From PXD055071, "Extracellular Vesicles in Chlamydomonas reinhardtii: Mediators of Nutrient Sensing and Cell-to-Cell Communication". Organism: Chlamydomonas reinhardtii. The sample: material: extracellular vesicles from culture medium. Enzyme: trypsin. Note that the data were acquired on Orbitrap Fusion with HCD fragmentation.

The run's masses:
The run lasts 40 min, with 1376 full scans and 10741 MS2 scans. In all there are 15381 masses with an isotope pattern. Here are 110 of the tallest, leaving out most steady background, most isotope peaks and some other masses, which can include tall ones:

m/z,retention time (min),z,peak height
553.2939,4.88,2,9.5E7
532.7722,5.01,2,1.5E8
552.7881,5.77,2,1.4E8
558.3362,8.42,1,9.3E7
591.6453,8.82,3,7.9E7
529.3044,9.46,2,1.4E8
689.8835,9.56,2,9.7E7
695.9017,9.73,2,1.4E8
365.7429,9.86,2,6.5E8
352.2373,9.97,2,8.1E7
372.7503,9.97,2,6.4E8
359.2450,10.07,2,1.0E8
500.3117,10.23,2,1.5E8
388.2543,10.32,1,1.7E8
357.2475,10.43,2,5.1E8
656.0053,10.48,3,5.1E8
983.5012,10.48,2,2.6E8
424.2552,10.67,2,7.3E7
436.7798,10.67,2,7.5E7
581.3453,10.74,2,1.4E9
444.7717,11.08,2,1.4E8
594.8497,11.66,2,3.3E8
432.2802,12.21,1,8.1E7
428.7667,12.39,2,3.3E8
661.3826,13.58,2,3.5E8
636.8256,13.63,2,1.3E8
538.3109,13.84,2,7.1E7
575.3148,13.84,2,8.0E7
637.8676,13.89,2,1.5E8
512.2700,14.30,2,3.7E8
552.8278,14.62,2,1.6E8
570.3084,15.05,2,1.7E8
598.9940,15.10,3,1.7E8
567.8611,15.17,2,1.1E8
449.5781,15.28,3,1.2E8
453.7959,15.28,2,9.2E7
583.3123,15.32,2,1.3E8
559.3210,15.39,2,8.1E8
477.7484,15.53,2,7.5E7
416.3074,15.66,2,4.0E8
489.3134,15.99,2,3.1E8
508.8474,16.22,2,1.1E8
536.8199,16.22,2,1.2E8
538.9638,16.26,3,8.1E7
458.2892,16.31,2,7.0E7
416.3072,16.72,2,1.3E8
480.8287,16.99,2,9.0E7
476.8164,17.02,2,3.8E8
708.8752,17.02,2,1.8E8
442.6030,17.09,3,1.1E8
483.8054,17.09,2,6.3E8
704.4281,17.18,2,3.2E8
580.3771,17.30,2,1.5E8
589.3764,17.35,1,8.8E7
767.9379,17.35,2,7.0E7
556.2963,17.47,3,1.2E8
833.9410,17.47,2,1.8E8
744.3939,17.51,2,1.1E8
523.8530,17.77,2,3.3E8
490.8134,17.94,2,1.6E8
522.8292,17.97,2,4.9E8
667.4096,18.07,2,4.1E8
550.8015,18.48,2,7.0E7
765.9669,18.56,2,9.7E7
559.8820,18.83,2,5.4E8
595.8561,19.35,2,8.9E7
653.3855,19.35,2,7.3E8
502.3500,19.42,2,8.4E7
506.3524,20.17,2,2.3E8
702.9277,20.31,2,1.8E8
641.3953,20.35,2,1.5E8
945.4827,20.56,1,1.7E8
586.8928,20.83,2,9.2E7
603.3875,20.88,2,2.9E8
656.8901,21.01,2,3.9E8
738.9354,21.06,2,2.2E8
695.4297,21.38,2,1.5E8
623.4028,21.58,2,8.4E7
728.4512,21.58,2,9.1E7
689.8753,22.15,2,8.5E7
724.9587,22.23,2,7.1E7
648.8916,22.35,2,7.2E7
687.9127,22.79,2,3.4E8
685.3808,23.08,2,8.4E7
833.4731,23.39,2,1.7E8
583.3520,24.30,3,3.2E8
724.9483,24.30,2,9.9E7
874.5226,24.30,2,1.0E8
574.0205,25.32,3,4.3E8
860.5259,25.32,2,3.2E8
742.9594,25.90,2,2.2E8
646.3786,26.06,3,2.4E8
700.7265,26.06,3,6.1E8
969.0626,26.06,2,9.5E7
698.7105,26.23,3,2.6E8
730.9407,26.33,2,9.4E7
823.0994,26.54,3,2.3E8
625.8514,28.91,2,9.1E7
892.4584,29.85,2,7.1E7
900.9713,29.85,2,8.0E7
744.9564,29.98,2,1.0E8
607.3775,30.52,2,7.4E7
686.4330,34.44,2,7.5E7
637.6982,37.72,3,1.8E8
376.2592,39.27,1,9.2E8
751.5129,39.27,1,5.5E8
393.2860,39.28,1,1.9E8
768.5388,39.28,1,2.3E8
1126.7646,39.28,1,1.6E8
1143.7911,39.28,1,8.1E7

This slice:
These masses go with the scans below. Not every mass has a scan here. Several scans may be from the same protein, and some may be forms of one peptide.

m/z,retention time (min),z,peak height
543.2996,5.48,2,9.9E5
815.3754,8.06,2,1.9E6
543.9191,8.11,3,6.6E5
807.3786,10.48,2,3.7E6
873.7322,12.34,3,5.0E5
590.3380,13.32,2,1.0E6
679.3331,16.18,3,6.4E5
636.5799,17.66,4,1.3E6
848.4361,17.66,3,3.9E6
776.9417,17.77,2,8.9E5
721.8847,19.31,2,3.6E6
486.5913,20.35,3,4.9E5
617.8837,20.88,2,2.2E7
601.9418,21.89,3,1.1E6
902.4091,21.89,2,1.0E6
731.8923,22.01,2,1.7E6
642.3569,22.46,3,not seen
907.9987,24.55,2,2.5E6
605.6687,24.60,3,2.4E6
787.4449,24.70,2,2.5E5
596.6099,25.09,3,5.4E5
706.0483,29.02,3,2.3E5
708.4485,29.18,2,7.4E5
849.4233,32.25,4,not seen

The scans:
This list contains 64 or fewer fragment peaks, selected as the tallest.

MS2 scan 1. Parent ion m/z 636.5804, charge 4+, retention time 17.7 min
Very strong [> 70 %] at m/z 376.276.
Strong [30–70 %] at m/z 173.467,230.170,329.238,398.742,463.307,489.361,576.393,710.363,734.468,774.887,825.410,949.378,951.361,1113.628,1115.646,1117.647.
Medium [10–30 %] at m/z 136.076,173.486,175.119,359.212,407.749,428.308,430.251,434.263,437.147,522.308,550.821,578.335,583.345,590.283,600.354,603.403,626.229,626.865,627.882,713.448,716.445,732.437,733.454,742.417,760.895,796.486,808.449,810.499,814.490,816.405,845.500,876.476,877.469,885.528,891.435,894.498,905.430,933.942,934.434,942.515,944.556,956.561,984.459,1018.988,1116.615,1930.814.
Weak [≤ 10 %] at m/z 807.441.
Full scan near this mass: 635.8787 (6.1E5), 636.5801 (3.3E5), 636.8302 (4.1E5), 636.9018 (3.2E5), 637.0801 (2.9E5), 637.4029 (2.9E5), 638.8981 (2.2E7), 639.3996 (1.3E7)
Interpreted peaks:
y(1) +K(+229.16) 376.276
y(2) +L 489.361
y(3) +S 576.393
y(5) +GT 734.468
y(6) +C(+57.02) 894.498
b(1) +(+229.16)-E 359.212
b(2) +A 430.251
b(3) +C(+57.02) 590.283
b(6) +EDD 949.378
b(8)²⁺ +LK(+229.16) 710.363
b(9)²⁺ +E 774.887
b(10)²⁺ +T 825.410
b(11)²⁺ +C(+57.02) 905.430
b(12)²⁺ +G 933.942
b(13)²⁺ +T 984.459
y(5)-H2O 716.445
y(6)-H2O 876.476
y(6)-NH3 877.469
b(10)-H2O²⁺ 816.405
cleaved tag 230.170
Best match: (+229.16)-EAC(+57.02)EDDLK(+229.16)ETC(+57.02)GTSLK(+229.16) 0.99
Protein: Golgi apparatus protein 1 (CHLRE_01g005050v5, A8JFZ2)

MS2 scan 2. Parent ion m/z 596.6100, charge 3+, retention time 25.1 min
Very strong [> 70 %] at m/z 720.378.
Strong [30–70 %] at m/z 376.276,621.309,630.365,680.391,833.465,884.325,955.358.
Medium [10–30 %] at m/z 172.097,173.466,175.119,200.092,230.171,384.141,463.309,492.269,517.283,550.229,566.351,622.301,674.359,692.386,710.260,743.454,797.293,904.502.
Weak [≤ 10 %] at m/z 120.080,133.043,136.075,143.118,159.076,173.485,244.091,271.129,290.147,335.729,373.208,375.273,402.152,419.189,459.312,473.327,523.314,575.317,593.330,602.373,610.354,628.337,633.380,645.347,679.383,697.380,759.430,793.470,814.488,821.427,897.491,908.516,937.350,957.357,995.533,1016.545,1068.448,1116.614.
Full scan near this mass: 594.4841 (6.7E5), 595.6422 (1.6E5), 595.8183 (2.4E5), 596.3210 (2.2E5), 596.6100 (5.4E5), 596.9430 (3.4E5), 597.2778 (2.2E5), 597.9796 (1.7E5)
Interpreted peaks:
y(1) +R 175.119
y(2) +D 290.147
y(3) +E 419.189
y(4) +M 550.229
y(5) +C(+57.02) 710.260
y(6) +S 797.293
y(7) +S 884.325
y(8) +A 955.358
y(9) +L 1068.448
b(2) +(+229.16)-FD 492.269
b(3) +E 621.309
b(4) +V 720.378
b(5) +L 833.465
b(6) +A 904.502
y(8)-H2O 937.350
a(4) 692.386
int. AS 159.076
immonium F 120.080
immonium C(cam) 133.043
cleaved tag 230.171
Best match: (+229.16)-FDEVLASSC(+57.02)MEDR 0.99
Protein: Golgi apparatus protein 1 (CHLRE_01g005050v5, A8JFZ2)

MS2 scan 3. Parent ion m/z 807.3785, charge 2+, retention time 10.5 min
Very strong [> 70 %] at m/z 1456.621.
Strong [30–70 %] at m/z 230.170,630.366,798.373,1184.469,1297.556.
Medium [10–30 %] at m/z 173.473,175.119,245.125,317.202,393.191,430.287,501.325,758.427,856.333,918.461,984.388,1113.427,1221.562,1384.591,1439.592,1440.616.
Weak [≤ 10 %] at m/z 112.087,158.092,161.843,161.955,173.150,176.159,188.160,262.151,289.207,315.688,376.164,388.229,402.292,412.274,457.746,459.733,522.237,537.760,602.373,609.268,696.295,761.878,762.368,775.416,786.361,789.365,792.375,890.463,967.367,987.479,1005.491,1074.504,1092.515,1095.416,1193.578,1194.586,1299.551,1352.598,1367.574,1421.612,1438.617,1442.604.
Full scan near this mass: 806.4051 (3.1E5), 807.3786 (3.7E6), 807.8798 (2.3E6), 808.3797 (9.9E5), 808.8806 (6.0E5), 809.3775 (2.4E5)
Interpreted peaks:
y(1) +R 175.119
y(2) +S 262.151
y(3) +M 393.191
y(4) +E 522.237
y(5) +S 609.268
y(6) +S 696.295
y(7) +C(+57.02) 856.333
y(8) +Q 984.388
y(9) +E 1113.427
y(10) +A 1184.469
y(11) +L 1297.556
b(1) +(+229.16)-S 317.202
b(2) +L 430.287
b(3) +A 501.325
b(4) +E 630.366
b(5) +Q 758.427
b(6) +C(+57.02) 918.461
b(7) +S 1005.491
b(8) +S 1092.515
b(9) +E 1221.562
b(10) +M 1352.598
y(1)-NH3 158.092
y(2)-NH3 245.125
y(3)-NH3 376.164
y(8)-NH3 967.367
y(9)-H2O 1095.416
b(2)-H2O 412.274
b(7)-H2O 987.479
b(8)-H2O 1074.504
b(11)-H2O 1421.612
a(1) 289.207
a(2) 402.292
a(4) 602.373
a(6) 890.463
parent-H2O²⁺ 798.373
immonium R-NH3 112.087
cleaved tag 230.170
Best match: (+229.16)-SLAEQC(+57.02)SSEMSR 0.99
Protein: Golgi apparatus protein 1 (CHLRE_01g005050v5, A8JFZ2)

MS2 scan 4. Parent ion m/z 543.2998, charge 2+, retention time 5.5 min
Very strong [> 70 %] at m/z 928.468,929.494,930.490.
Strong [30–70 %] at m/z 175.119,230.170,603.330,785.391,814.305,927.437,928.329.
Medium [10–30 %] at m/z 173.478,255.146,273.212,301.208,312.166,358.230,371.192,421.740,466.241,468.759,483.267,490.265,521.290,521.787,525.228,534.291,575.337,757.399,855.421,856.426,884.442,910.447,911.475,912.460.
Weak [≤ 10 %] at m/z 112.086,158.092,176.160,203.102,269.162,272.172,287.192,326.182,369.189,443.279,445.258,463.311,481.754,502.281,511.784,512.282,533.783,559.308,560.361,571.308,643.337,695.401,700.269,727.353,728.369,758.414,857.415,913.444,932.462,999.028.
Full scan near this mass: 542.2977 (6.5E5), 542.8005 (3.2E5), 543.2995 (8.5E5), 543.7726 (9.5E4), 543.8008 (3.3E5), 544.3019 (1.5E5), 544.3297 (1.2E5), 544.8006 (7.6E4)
Interpreted peaks:
y(1) +R 175.119
y(5) 483.267
y(8) +SGT 728.369
y(9) +G 785.391
b(1) +(+229.16)-A 301.208
b(2) +G 358.230
b(3) +S 445.258
b(4) +G 502.281
b(5) +T 603.330
b(7) +PG 757.399
b(9) +PG 911.475
y(1)-NH3 158.092
y(3)-NH3 312.166
y(4)-NH3 369.189
y(5)-NH3 466.241
a(1) 273.212
a(5) 575.337
parent-H2O²⁺ 534.291
immonium R-NH3 112.086
cleaved tag 230.170
Best match: (+229.16)-AGSGTPGPGR 0.99
Protein: Protein ROOT HAIR DEFECTIVE 3 homolog (CHLRE_10g439600v5, A0A2K3DAF4)

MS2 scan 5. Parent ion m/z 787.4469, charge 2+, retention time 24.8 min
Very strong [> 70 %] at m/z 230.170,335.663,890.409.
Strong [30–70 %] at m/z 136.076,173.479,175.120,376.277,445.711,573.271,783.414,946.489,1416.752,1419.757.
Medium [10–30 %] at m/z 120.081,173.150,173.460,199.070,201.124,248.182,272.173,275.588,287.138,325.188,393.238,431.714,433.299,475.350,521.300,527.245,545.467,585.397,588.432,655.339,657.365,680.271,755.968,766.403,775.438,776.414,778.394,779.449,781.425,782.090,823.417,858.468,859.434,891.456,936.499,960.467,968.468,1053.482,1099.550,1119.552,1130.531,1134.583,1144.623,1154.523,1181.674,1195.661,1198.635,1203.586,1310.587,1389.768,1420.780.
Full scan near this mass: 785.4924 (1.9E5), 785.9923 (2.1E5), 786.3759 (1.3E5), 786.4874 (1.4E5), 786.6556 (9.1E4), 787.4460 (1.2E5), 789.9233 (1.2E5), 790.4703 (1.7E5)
Interpreted peaks:
y(1) +K(+229.16) 376.277
y(2) +V 475.350
y(8) 1181.674
b(1) +(+229.16)-Y 393.238
b(2) +Q 521.300
b(5) +GMN 823.417
b(6) +L 936.499
b(7) +Y 1099.550
b(8) +V 1198.635
immonium Y 136.076
Best match: (+229.16)-YQGMNLYVK(+229.16) 0.95
Protein: Polyadenylate-binding protein (CHLRE_01g039300v5, A0A2K3E7A5)

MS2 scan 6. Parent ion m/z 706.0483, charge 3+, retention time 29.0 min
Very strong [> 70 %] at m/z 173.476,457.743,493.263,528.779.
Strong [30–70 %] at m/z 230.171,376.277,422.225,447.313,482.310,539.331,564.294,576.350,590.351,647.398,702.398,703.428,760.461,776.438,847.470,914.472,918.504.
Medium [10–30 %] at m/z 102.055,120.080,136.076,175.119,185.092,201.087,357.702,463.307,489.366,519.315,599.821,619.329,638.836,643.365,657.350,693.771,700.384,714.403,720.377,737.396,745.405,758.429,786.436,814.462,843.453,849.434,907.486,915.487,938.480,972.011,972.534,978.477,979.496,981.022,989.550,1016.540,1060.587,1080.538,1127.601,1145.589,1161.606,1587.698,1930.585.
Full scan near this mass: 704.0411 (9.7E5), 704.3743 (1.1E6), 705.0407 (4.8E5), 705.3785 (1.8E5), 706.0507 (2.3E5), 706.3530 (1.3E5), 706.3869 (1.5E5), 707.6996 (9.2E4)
Interpreted peaks:
y(1) +K(+229.16) 376.277
y(2) +A 447.313
y(3) +E 576.350
y(4) +A 647.398
y(5) +E 776.438
y(6) +A 847.470
y(7) +A 918.504
y(8) +A 989.550
y(9) +A 1060.587
y(14)²⁺ 737.396
b(5) 643.365
b(6) +A 714.403
b(7) +E 843.453
b(8) +A 914.472
b(11) +AAA 1127.601
y(5)-H2O 758.429
y(8)-NH3 972.534
parent-NH3³⁺ 700.384
immonium E 102.055
cleaved tag 230.171
Best match: (+229.16)-AAAAEAEAAAAAAAEAEAK(+229.16) 0.99
Protein: NAD(P)-binding domain-containing protein (CHLRE_06g269050v5, A0A2K3DN68)
Likely co-fragmented peptide: (+229.16)-FAAALGM(+15.99)ETEM(+15.99)YGPPLR [z=3] - y(1) 175.119, y(4) 482.310, b(3) 519.315, y(5) 539.331, b(4) 590.351, y(6) 702.398, b(6) 760.461, y(7) 849.434, y(8) 978.477

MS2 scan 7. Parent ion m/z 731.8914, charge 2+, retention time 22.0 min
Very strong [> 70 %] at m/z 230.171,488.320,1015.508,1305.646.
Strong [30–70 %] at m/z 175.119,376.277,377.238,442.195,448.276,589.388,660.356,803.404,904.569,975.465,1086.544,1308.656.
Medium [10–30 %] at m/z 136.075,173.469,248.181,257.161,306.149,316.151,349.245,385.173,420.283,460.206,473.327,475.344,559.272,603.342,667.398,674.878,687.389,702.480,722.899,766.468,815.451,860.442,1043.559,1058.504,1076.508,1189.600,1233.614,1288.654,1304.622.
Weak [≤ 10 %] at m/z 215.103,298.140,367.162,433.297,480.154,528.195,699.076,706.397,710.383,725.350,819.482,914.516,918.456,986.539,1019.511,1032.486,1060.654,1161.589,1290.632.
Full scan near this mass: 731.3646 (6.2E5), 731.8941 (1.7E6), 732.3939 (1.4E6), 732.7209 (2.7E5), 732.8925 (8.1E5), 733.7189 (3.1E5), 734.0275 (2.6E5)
Interpreted peaks:
y(1) +R 175.119
y(4) +TLV 488.320
y(5) +D 603.342
y(8) +DAE 918.456
y(9) +P 1015.508
y(10) +A 1086.544
b(1) +(+229.16)-F 377.238
b(2) +A 448.276
b(4) +PD 660.356
b(6) +AE 860.442
b(7) +D 975.465
b(8) +T 1076.508
b(9) +L 1189.600
b(10) +V 1288.654
y(2)-NH3 257.161
b(8)-H2O 1058.504
a(1) 349.245
a(2) 420.283
int. PDAED 528.195
cleaved tag 230.171
Best match: (+229.16)-FAPDAEDTLVR 0.99
Protein: Protein ROOT HAIR DEFECTIVE 3 homolog (CHLRE_10g439600v5, A0A2K3DAF4)

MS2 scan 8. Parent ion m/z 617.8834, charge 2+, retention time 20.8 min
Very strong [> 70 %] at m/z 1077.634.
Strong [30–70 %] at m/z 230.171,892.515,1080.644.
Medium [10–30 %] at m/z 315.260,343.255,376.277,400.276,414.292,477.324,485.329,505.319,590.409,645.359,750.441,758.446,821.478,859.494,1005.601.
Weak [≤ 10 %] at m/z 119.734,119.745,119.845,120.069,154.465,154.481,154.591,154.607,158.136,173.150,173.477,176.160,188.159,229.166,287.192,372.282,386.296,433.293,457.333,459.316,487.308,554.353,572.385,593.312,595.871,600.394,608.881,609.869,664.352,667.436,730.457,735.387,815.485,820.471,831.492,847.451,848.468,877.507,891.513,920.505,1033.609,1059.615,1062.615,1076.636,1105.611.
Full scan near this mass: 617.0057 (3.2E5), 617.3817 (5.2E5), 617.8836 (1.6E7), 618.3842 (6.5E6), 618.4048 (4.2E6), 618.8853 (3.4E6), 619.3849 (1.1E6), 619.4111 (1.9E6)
Interpreted peaks:
y(1) +K(+229.16) 376.277
y(2) +T 477.324
y(3) +L 590.409
y(4) +C(+57.02) 750.441
y(5) +A 821.478
y(6) +A 892.515
b(1) +(+229.16)-L 343.255
b(2) +A 414.292
b(3) +A 485.329
b(4) +C(+57.02) 645.359
b(5) +L 758.446
b(6) +T 859.494
y(2)-H2O 459.316
a(1) 315.260
a(2) 386.296
a(3) 457.333
parent-H2O²⁺ 608.881
cleaved tag 230.171
Best match: (+229.16)-LAAC(+57.02)LTK(+229.16) 0.99
Protein: Golgi apparatus protein 1 (CHLRE_01g005050v5, A8JFZ2)

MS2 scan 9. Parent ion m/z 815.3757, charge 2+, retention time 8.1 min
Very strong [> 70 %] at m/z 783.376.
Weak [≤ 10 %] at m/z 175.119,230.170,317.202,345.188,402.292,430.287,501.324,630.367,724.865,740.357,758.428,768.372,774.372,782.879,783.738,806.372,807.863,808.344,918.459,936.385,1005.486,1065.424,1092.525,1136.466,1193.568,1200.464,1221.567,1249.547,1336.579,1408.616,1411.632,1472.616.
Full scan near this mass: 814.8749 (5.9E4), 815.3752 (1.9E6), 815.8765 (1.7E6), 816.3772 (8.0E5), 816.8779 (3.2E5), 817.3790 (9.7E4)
Compared with scan 3, the neutral mass is about 15.99 Da heavier. Recurring here: scan 3's b(3), b(4), b(5), b(6), b(7), b(8), b(9) and y(1). Shifted by that mass: that scan's y(10) to 1200.464.
Interpreted peaks:
y(1) +R 175.119
y(10) 1200.464
b(1) +(+229.16)-S 317.202
b(2) +L 430.287
b(3) +A 501.324
b(4) +E 630.367
b(5) +Q 758.428
b(6) +C(+57.02) 918.459
b(7) +S 1005.486
b(8) +S 1092.525
b(9) +E 1221.567
y(3)-CH4SO 345.188
y(8)-CH4SO 936.385
y(9)-CH4SO 1065.424
y(10)-CH4SO 1136.466
y(11)-CH4SO 1249.547
a(2) 402.292
a(9) 1193.568
parent-CH4SO²⁺ 783.376
parent-H2O²⁺ 806.372
cleaved tag 230.170
Best match: (+229.16)-SLAEQC(+57.02)SSEM(+15.99)SR 0.90
Protein: Golgi apparatus protein 1 (CHLRE_01g005050v5, A8JFZ2)

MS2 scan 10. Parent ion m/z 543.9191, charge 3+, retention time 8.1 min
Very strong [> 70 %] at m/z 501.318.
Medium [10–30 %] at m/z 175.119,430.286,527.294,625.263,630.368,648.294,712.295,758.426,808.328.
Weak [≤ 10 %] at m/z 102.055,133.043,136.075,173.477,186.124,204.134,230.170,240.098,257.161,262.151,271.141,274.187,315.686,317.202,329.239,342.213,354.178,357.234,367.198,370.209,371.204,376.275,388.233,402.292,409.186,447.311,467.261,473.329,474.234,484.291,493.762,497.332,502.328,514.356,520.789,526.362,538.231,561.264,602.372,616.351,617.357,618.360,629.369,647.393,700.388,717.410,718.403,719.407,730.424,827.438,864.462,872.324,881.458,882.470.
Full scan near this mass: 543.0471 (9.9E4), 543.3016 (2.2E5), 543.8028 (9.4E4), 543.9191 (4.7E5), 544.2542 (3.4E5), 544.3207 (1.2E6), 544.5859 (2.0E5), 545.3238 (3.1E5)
Same neutral mass as scan 9, at another charge and at about the same time. Shared peaks include scan 9's b(1), b(2), b(3), b(4), b(5) and y(1).
Interpreted peaks:
y(1) +R 175.119
y(2) +S 262.151
y(3) +M(+15.99) 409.186
y(4) +E 538.231
y(5) +S 625.263
y(6) +S 712.295
y(7) +C(+57.02) 872.324
b(1) +(+229.16)-S 317.202
b(2) +L 430.286
b(3) +A 501.318
b(4) +E 630.368
b(5) +Q 758.426
y(4)-CH4SO 474.234
y(5)-CH4SO 561.264
y(6)-CH4SO 648.294
y(7)-CH4SO 808.328
a(2) 402.292
a(3) 473.329
a(4) 602.372
immonium E 102.055
immonium C(cam) 133.043
cleaved tag 230.170
Best match: (+229.16)-SLAEQC(+57.02)SSEM(+15.99)SR 0.99
Protein: Golgi apparatus protein 1 (CHLRE_01g005050v5, A8JFZ2)

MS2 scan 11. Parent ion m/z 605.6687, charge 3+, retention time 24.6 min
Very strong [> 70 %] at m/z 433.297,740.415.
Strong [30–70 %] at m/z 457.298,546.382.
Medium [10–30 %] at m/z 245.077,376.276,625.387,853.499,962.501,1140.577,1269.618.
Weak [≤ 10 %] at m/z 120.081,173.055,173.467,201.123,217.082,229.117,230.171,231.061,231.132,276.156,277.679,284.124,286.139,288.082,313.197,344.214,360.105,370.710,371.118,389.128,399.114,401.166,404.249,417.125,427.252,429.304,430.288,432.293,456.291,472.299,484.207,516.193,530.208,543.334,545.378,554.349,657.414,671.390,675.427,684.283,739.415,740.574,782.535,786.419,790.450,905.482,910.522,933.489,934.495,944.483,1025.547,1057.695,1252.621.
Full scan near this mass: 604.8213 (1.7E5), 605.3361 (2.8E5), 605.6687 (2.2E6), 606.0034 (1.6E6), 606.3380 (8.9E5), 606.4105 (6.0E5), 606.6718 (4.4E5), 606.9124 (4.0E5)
Interpreted peaks:
y(1) +K(+229.16) 376.276
y(2) +G 433.297
y(3) +L 546.382
y(4) +E 675.427
y(5) +D 790.450
y(6) +D 905.482
y(7) +G 962.501
b(1) +(+229.16)-N 344.214
b(2) +L 457.298
b(3) +P 554.349
b(4) +A 625.387
b(5) +D 740.415
b(6) +I 853.499
b(7) +G 910.522
b(8) +D 1025.547
b(9) +D 1140.577
b(10) +E 1269.618
y(4)-H2O 657.414
y(7)-H2O 944.483
a(2) 429.304
int. GD 173.055
int. DI-CO 201.123
int. DE-CO 217.082
int. DI 229.117
int. DD 231.061
int. DE 245.077
int. PAD 284.124
int. DIG 286.139
int. GDD 288.082
int. DDE 360.105
int. DIGD 401.166
int. GDDE 417.125
cleaved tag 230.171
Best match: (+229.16)-NLPADIGDDELGK(+229.16) 0.99
Protein: Polyadenylate-binding protein (CHLRE_01g039300v5, A0A2K3E7A5)

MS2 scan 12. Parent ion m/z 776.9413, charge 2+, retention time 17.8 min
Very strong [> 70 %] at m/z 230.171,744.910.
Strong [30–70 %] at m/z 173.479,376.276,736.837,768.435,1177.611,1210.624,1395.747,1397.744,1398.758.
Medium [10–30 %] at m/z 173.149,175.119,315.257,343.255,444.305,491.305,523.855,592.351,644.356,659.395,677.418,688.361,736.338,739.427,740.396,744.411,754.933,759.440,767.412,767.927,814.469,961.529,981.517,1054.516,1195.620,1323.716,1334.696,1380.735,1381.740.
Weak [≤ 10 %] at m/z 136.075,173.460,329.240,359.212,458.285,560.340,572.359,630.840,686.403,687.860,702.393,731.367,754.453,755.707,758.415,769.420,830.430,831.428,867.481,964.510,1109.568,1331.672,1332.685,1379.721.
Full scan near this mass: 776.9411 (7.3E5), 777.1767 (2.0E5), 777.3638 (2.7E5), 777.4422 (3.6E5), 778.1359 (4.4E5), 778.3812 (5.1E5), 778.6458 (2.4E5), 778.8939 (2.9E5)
Interpreted peaks:
y(1) +K(+229.16) 376.276
y(2) +D 491.305
y(3) +T 592.351
y(4) +F 739.427
y(5) +Q 867.481
y(6) +N 981.517
y(7) +Q 1109.568
y(8) +T 1210.624
b(1) +(+229.16)-I 343.255
b(2) +T 444.305
b(3) +Q 572.359
b(4) +N 686.403
b(5) +Q 814.469
b(6) +F 961.529
b(8) +TD 1177.611
y(6)-NH3 964.510
a(1) 315.257
parent-H2O²⁺ 767.927
parent-NH3²⁺ 768.435
cleaved tag 230.171
Best match: (+229.16)-ITQNQFTDK(+229.16) 0.99
Protein: Clp R domain-containing protein (CHLRE_02g090850v5, A0A2K3E193)

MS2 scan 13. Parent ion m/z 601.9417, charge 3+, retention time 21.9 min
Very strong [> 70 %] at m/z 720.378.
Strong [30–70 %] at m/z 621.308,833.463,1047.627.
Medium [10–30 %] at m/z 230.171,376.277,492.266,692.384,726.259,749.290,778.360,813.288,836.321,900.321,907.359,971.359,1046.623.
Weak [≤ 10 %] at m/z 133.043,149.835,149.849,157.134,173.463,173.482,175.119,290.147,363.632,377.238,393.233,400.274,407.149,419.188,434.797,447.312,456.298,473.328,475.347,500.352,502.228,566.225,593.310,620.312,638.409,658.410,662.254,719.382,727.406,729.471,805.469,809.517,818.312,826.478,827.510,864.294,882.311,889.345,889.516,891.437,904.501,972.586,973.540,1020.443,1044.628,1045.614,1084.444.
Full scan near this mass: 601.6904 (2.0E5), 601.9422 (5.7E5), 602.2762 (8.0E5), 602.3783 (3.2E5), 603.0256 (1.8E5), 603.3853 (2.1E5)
Compared with scan 2, this peptide measures about 16.00 Da heavier. Shared peaks include that scan's b(2), b(3), b(4), b(5), b(6), y(1), y(2) and y(3). Moved by the same mass: scan 2's y(4) to 566.225, y(5) to 726.259, y(6) to 813.288, y(7) to 900.321, y(8) to 971.359.
Interpreted peaks:
y(1) +R 175.119
y(2) +D 290.147
y(3) +E 419.188
y(4) +M(+15.99) 566.225
y(5) +C(+57.02) 726.259
y(5)²⁺ 363.632
y(6) +S 813.288
y(6)²⁺ 407.149
y(7) +S 900.321
y(8) +A 971.359
y(9) +L 1084.444
b(1) +(+229.16)-F 377.238
b(2) +D 492.266
b(3) +E 621.308
b(4) +V 720.378
b(5) +L 833.463
b(6) +A 904.501
y(4)-CH4SO 502.228
y(5)-CH4SO 662.254
y(6)-CH4SO 749.290
y(7)-CH4SO 836.321
y(7)-H2O 882.311
y(8)-CH4SO 907.359
y(9)-CH4SO 1020.443
a(3) 593.310
a(4) 692.384
a(5) 805.469
immonium C(cam) 133.043
cleaved tag 230.171
Best match: (+229.16)-FDEVLASSC(+57.02)M(+15.99)EDR 0.99
Protein: Golgi apparatus protein 1 (CHLRE_01g005050v5, A8JFZ2)

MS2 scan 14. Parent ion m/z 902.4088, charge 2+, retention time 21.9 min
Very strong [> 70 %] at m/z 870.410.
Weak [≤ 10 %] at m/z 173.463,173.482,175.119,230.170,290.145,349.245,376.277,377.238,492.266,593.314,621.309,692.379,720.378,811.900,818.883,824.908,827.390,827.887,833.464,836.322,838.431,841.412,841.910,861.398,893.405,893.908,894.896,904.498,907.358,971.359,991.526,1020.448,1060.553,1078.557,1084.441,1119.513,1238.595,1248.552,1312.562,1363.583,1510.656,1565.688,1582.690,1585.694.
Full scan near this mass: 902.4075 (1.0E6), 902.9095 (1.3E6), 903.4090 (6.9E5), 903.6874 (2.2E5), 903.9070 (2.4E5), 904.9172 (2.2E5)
Same neutral mass as scan 13, at another charge and at about the same time. The peaks in common include scan 13's b(3), b(4), b(5), b(6), y(1), y(2), y(8) and y(9).
Interpreted peaks:
y(1) +R 175.119
y(2) +D 290.145
y(8) 971.359
y(9) +L 1084.441
y(11) +EV 1312.562
b(1) +(+229.16)-F 377.238
b(2) +D 492.266
b(3) +E 621.309
b(4) +V 720.378
b(5) +L 833.464
b(6) +A 904.498
b(7) +S 991.526
b(8) +S 1078.557
b(9) +C(+57.02) 1238.595
y(7)-CH4SO 836.322
y(8)-CH4SO 907.358
y(9)-CH4SO 1020.448
y(10)-CH4SO 1119.513
y(11)-CH4SO 1248.552
y(12)-CH4SO 1363.583
b(8)-H2O 1060.553
a(1) 349.245
a(3) 593.314
a(4) 692.379
parent-CH4SO²⁺ 870.410
parent-H2O²⁺ 893.405
parent-NH3²⁺ 893.908
cleaved tag 230.170
Best match: (+229.16)-FDEVLASSC(+57.02)M(+15.99)EDR 0.99
Protein: Golgi apparatus protein 1 (CHLRE_01g005050v5, A8JFZ2)

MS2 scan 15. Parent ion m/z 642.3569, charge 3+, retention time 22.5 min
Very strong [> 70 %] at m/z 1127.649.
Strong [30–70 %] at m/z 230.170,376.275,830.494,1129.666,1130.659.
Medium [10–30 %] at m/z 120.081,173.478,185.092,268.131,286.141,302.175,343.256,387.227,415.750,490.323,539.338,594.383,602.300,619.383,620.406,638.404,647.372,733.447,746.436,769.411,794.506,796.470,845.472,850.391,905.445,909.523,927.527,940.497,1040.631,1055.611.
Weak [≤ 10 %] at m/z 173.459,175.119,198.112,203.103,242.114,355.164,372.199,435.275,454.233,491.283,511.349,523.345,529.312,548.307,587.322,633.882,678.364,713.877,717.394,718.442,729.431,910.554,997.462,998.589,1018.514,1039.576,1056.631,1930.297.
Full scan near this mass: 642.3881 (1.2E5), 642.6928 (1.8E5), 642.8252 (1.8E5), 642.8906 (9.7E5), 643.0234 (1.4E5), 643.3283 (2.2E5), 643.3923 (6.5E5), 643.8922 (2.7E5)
Interpreted peaks:
y(1) +K(+229.16) 376.275
y(2) +N 490.323
y(5) +GSV 733.447
y(6) +P 830.494
y(6)²⁺ 415.750
y(8) +PI 1040.631
b(2) +(+42.01)-AA 185.092
b(3) +T 286.141
b(3)-H2O 268.131
cleaved tag 230.170
Best match: (+42.01)-AATQPSSTVPIPGSVNK(+229.16) 0.90
Protein: Uncharacterized protein (CHLRE_10g447950v5, A8HZF9)

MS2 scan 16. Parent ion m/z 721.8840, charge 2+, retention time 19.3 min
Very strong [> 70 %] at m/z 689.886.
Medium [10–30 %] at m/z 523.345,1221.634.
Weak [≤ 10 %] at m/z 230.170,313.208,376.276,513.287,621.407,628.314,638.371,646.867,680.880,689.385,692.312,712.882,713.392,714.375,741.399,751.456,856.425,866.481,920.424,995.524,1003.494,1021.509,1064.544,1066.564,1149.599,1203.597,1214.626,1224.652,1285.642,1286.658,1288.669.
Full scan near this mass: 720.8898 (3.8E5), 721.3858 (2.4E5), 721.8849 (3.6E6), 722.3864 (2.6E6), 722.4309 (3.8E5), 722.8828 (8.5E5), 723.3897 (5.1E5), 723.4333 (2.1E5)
Interpreted peaks:
y(1) +K(+229.16) 376.276
y(2) +F 523.345
y(3) +D 638.371
y(4) +I 751.456
y(5) +D 866.481
y(6) +E 995.524
y(7) +A 1066.564
b(4) 692.312
b(6) +ID 920.424
b(3)-CH4SO 513.287
b(4)-CH4SO 628.314
b(5)-CH4SO 741.399
b(6)-CH4SO 856.425
b(7)-CH4SO 1003.494
parent-CH4SO²⁺ 689.886
parent-H2O²⁺ 712.882
cleaved tag 230.170
Best match: (+229.16)-M(+15.99)AEDIDFK(+229.16) 0.99
Protein: Golgi apparatus protein 1 (CHLRE_01g005050v5, A8JFZ2)

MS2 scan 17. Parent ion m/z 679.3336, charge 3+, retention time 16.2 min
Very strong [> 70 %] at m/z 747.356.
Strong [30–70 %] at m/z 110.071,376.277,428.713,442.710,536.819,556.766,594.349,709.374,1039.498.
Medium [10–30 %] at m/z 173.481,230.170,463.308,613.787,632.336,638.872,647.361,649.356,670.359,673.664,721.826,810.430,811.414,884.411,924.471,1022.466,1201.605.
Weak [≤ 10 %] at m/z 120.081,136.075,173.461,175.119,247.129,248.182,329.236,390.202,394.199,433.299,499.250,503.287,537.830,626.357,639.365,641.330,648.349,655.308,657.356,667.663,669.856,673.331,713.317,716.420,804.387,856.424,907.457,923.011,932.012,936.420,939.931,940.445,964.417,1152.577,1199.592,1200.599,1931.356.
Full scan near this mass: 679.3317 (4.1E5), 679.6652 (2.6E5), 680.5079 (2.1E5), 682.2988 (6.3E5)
Interpreted peaks:
y(1) +K(+229.16) 376.277
y(2) +S 463.308
y(3) +M 594.349
y(4) +D 709.374
y(5) +T 810.430
y(6) +N 924.471
y(7) +D 1039.498
y(8) +I 1152.577
b(1) +(+229.16)-C(+57.02) 390.202
b(2) +L 503.287
b(3) +E 632.336
b(4) +D 747.356
b(5) +H 884.411
b(5)²⁺ 442.710
b(6)²⁺ +I 499.250
b(7)²⁺ +D 556.766
b(8)²⁺ +N 613.787
b(10)²⁺ +TD 721.826
y(6)-NH3 907.457
y(7)-NH3 1022.466
b(9)-H2O²⁺ 655.308
b(10)-NH3²⁺ 713.317
a(5) 856.424
parent-H2O³⁺ 673.331
parent-NH3³⁺ 673.664
immonium H 110.071
cleaved tag 230.170
Best match: (+229.16)-C(+57.02)LEDHIDNTDMSK(+229.16) 0.99
Protein: Golgi apparatus protein 1 (CHLRE_01g005050v5, A8JFZ2)

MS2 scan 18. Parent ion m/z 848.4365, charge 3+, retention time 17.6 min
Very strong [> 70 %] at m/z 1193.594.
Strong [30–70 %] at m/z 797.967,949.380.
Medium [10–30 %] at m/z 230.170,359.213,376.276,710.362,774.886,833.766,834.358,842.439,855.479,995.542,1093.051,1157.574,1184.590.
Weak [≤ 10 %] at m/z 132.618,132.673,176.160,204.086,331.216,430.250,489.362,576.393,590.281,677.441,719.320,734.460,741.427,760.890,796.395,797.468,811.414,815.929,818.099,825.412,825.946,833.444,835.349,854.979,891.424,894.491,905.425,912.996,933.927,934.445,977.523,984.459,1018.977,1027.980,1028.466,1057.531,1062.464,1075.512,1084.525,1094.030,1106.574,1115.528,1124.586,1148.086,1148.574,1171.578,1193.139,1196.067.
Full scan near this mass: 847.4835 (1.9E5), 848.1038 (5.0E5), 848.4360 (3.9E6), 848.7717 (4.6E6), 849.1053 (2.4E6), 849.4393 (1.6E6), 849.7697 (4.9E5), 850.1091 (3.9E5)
Same neutral mass as scan 1, in a different charge state and at about the same time. Shared peaks include scan 1's b(11)²⁺, b(12)²⁺, b(13)²⁺, y(1), y(2), y(3), y(5) and y(6).
Interpreted peaks:
y(1) +K(+229.16) 376.276
y(2) +L 489.362
y(3) +S 576.393
y(4) +T 677.441
y(5) +G 734.460
y(6) +C(+57.02) 894.491
y(7) +T 995.542
y(8) +E 1124.586
y(9)²⁺ +K(+229.16) 741.427
y(10)²⁺ +L 797.967
y(11)²⁺ +D 855.479
y(12)²⁺ +D 912.996
y(13)²⁺ +E 977.523
y(14)²⁺ +C(+57.02) 1057.531
y(15)²⁺ +A 1093.051
b(1) +(+229.16)-E 359.213
b(2) +A 430.250
b(3) +C(+57.02) 590.281
b(4) +E 719.320
b(5) +D 834.358
b(6) +D 949.380
b(7) +L 1062.464
b(8)²⁺ +K(+229.16) 710.362
b(9)²⁺ +E 774.886
b(10)²⁺ +T 825.412
b(11)²⁺ +C(+57.02) 905.425
b(12)²⁺ +G 933.927
b(13)²⁺ +T 984.459
b(14)²⁺ +S 1027.980
b(15)²⁺ +L 1084.525
y(8)-H2O 1106.574
b(14)-H2O²⁺ 1018.977
b(15)-H2O²⁺ 1075.512
a(1) 331.216
parent-H2O³⁺ 842.439
cleaved tag 230.170
Best match: (+229.16)-EAC(+57.02)EDDLK(+229.16)ETC(+57.02)GTSLK(+229.16) 0.99
Protein: Golgi apparatus protein 1 (CHLRE_01g005050v5, A8JFZ2)

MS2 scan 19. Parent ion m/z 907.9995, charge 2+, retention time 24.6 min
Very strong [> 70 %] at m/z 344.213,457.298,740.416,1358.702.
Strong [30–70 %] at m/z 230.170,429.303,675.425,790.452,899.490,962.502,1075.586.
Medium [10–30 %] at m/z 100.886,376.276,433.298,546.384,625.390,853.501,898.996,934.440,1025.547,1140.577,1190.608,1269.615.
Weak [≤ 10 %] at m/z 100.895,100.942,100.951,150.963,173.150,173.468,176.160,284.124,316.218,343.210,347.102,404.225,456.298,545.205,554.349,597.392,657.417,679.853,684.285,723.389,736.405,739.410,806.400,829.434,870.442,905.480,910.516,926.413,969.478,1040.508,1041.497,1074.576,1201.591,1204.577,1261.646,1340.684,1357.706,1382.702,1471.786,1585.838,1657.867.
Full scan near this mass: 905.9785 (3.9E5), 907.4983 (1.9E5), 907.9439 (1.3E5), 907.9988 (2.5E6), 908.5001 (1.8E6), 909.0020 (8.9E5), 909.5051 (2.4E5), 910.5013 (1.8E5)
The same neutral mass as scan 11, at another charge and at about the same time. Recurring here: that scan's b(10), y(1), y(2), y(3), y(4), y(5), y(6) and y(7).
Interpreted peaks:
y(1) +K(+229.16) 376.276
y(2) +G 433.298
y(3) +L 546.384
y(4) +E 675.425
y(5) +D 790.452
y(6) +D 905.480
y(7) +G 962.502
y(8) +I 1075.586
y(9) +D 1190.608
y(10) +A 1261.646
y(11) +P 1358.702
y(11)²⁺ 679.853
y(12) +L 1471.786
b(1) +(+229.16)-N 344.213
b(2) +L 457.298
b(3) +P 554.349
b(4) +A 625.390
b(5) +D 740.416
b(6) +I 853.501
b(7) +G 910.516
b(8) +D 1025.547
b(9) +D 1140.577
b(10) +E 1269.615
b(11) +L 1382.702
y(4)-H2O 657.417
y(11)-H2O 1340.684
b(5)-NH3 723.389
a(1) 316.218
a(2) 429.303
a(4) 597.392
parent-H2O²⁺ 898.996
parent-NH3²⁺ 899.490
int. PAD 284.124
cleaved tag 230.170
Best match: (+229.16)-NLPADIGDDELGK(+229.16) 0.99
Protein: Polyadenylate-binding protein (CHLRE_01g039300v5, A0A2K3E7A5)

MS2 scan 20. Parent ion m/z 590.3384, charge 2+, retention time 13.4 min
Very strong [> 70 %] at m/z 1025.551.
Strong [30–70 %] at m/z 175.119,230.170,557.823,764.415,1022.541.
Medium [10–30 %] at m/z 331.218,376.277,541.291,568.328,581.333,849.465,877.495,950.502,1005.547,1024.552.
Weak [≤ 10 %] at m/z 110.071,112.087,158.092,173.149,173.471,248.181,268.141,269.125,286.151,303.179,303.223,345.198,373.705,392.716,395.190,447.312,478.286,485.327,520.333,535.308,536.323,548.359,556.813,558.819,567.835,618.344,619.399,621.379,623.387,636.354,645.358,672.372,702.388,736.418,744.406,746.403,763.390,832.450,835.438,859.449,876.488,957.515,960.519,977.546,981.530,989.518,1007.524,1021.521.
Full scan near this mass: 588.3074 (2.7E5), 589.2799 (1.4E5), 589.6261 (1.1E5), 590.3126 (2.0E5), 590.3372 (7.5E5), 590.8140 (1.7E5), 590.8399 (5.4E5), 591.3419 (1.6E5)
Interpreted peaks:
y(1) +R 175.119
y(2) +Q 303.179
y(5) +TQI 645.358
y(6) +G 702.388
y(7) +F 849.465
b(1) +(+229.16)-T 331.218
b(2) +F 478.286
b(3) +G 535.308
b(4) +T 636.354
b(5) +Q 764.415
b(6) +I 877.495
b(7) +Q 1005.547
y(1)-NH3 158.092
y(2)-NH3 286.151
b(4)-H2O 618.344
b(5)-H2O 746.403
a(1) 303.223
a(5) 736.418
parent-H2O²⁺ 581.333
immonium R-NH3 112.087
cleaved tag 230.170
Best match: (+229.16)-TFGTQIQR 0.99
Protein: Glycosyl transferase 48 domain-containing protein (CHLRE_06g302050v5, A0A2K3DR12)

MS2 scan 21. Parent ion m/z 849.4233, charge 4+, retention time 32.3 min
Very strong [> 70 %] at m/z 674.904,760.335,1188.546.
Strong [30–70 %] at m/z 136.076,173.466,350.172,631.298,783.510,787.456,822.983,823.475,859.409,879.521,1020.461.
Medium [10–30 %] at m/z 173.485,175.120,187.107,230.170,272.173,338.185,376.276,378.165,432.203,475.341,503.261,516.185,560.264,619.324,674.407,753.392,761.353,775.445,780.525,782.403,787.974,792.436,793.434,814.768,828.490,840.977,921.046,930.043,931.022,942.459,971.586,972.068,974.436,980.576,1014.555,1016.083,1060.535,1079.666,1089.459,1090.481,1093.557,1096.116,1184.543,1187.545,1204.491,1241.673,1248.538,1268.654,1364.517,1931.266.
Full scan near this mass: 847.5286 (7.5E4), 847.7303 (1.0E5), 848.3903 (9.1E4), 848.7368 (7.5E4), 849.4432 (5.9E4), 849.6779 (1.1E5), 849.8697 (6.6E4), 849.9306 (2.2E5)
Interpreted peaks:
y(1) +R 175.120
y(2) +P 272.173
y(3) +C(+57.02) 432.203
y(4) +Q 560.264
y(5) +A 631.298
y(6) +E 760.335
y(7) +V 859.409
y(8) +D 974.436
y(9) +D 1089.459
y(10) +D 1204.491
y(11) +C(+57.02) 1364.517
b(5) 828.490
b(7)²⁺ +YK(+229.16) 674.904
b(10)²⁺ +PGA 787.456
b(11)²⁺ +A 822.983
b(12)²⁺ +L 879.521
b(13)²⁺ +T 930.043
b(14)²⁺ +T 980.576
b(15)²⁺ +A 1016.083
b(16)²⁺ +C(+57.02) 1096.116
b(19)²⁺ +DDD 1268.654
b(13)-H2O²⁺ 921.046
b(14)-NH3²⁺ 972.068
immonium Y 136.076
cleaved tag 230.170
Best match: (+229.16)-LALWDYK(+229.16)PGAALTTAC(+57.02)DDDVEAQC(+57.02)PR 0.99
Protein: Golgi apparatus protein 1 (CHLRE_01g005050v5, A8JFZ2)

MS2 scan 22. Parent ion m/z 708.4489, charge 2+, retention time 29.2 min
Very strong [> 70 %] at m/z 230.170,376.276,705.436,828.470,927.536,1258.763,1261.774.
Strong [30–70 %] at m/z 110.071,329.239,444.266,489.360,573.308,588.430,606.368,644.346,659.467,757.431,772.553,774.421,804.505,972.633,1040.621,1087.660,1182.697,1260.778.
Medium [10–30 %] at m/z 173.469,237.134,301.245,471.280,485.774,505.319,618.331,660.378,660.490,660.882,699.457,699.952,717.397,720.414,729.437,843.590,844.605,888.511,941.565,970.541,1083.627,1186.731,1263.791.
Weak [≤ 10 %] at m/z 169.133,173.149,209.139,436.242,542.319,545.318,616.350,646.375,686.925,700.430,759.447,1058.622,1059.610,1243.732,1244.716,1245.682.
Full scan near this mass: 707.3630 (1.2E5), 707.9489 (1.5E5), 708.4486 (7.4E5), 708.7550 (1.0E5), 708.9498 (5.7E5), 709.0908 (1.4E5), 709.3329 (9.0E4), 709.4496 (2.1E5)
Interpreted peaks:
y(1) +K(+229.16) 376.276
y(2) +L 489.360
y(3) +V 588.430
y(4) +A 659.467
y(5) +I 772.553
y(6) +A 843.590
y(7) +E 972.633
y(8) +D 1087.660
b(1) +(+229.16)-V 329.239
b(2) +D 444.266
b(3) +E 573.308
b(4) +A 644.346
b(5) +I 757.431
b(6) +A 828.470
b(7) +V 927.536
b(8) +L 1040.621
a(1) 301.245
a(3) 545.318
a(4) 616.350
a(5) 729.437
cleaved tag 230.170
Best match: (+229.16)-VDEAIAVLK(+229.16) 0.99
Protein: Polyadenylate-binding protein (CHLRE_01g039300v5, A0A2K3E7A5)

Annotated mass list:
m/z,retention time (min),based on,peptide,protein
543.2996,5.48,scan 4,(+229.16)-AGSGTPGPGR,Protein ROOT HAIR DEFECTIVE 3 homolog (A0A2K3DAF4)
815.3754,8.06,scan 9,(+229.16)-SLAEQC(+57.02)SSEM(+15.99)SR,Golgi apparatus protein 1 (A8JFZ2)
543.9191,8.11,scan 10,(+229.16)-SLAEQC(+57.02)SSEM(+15.99)SR,Golgi apparatus protein 1 (A8JFZ2)
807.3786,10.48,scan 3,(+229.16)-SLAEQC(+57.02)SSEMSR,Golgi apparatus protein 1 (A8JFZ2)
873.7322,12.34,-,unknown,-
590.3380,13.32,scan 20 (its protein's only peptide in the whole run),(+229.16)-TFGTQIQR,Glycosyl transferase 48 domain-containing protein (A0A2K3DR12) (rests on one peptide)
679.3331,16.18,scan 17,(+229.16)-C(+57.02)LEDHIDNTDMSK(+229.16),Golgi apparatus protein 1 (A8JFZ2)
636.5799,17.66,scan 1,(+229.16)-EAC(+57.02)EDDLK(+229.16)ETC(+57.02)GTSLK(+229.16),Golgi apparatus protein 1 (A8JFZ2)
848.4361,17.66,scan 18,(+229.16)-EAC(+57.02)EDDLK(+229.16)ETC(+57.02)GTSLK(+229.16),Golgi apparatus protein 1 (A8JFZ2)
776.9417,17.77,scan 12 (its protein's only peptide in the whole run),(+229.16)-ITQNQFTDK(+229.16),Clp R domain-containing protein (A0A2K3E193) (rests on one peptide)
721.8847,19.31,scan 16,(+229.16)-M(+15.99)AEDIDFK(+229.16),Golgi apparatus protein 1 (A8JFZ2)
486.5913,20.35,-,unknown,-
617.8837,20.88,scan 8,(+229.16)-LAAC(+57.02)LTK(+229.16),Golgi apparatus protein 1 (A8JFZ2)
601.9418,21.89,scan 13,(+229.16)-FDEVLASSC(+57.02)M(+15.99)EDR,Golgi apparatus protein 1 (A8JFZ2)
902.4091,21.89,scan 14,(+229.16)-FDEVLASSC(+57.02)M(+15.99)EDR,Golgi apparatus protein 1 (A8JFZ2)
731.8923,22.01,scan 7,(+229.16)-FAPDAEDTLVR,Protein ROOT HAIR DEFECTIVE 3 homolog (A0A2K3DAF4)
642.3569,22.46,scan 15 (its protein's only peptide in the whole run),(+42.01)-AATQPSSTVPIPGSVNK(+229.16),Uncharacterized protein (A8HZF9) (rests on one peptide)
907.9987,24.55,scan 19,(+229.16)-NLPADIGDDELGK(+229.16),Polyadenylate-binding protein (A0A2K3E7A5)
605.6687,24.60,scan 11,(+229.16)-NLPADIGDDELGK(+229.16),Polyadenylate-binding protein (A0A2K3E7A5)
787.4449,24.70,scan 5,(+229.16)-YQGMNLYVK(+229.16),Polyadenylate-binding protein (A0A2K3E7A5)
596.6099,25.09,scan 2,(+229.16)-FDEVLASSC(+57.02)MEDR,Golgi apparatus protein 1 (A8JFZ2)
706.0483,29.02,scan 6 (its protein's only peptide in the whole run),(+229.16)-AAAAEAEAAAAAAAEAEAK(+229.16),NAD(P)-binding domain-containing protein (A0A2K3DN68) (rests on one peptide)
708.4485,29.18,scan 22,(+229.16)-VDEAIAVLK(+229.16),Polyadenylate-binding protein (A0A2K3E7A5)
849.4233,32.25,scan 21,(+229.16)-LALWDYK(+229.16)PGAALTTAC(+57.02)DDDVEAQC(+57.02)PR,Golgi apparatus protein 1 (A8JFZ2)

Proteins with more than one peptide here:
- Scans 1, 2, 3, 8, 9, 10, 13, 14, 16, 17, 18 and 21: 7 peptides of Golgi apparatus protein 1 (CHLRE_01g005050v5, A8JFZ2). These scans cover residues 78-84, 302-317, 362-374, 414-421, 449-461, 702-713 and 717-742 of its 870 residues.
- Scans 4 and 7: 2 peptides of Protein ROOT HAIR DEFECTIVE 3 homolog (CHLRE_10g439600v5, A0A2K3DAF4). These scans cover residues 239-249 and 839-848 of its 882 residues.
- Scans 5, 11, 19 and 22: 3 peptides of Polyadenylate-binding protein (CHLRE_01g039300v5, A0A2K3E7A5). These scans cover residues 209-221, 303-311 and 638-646 of its 657 residues.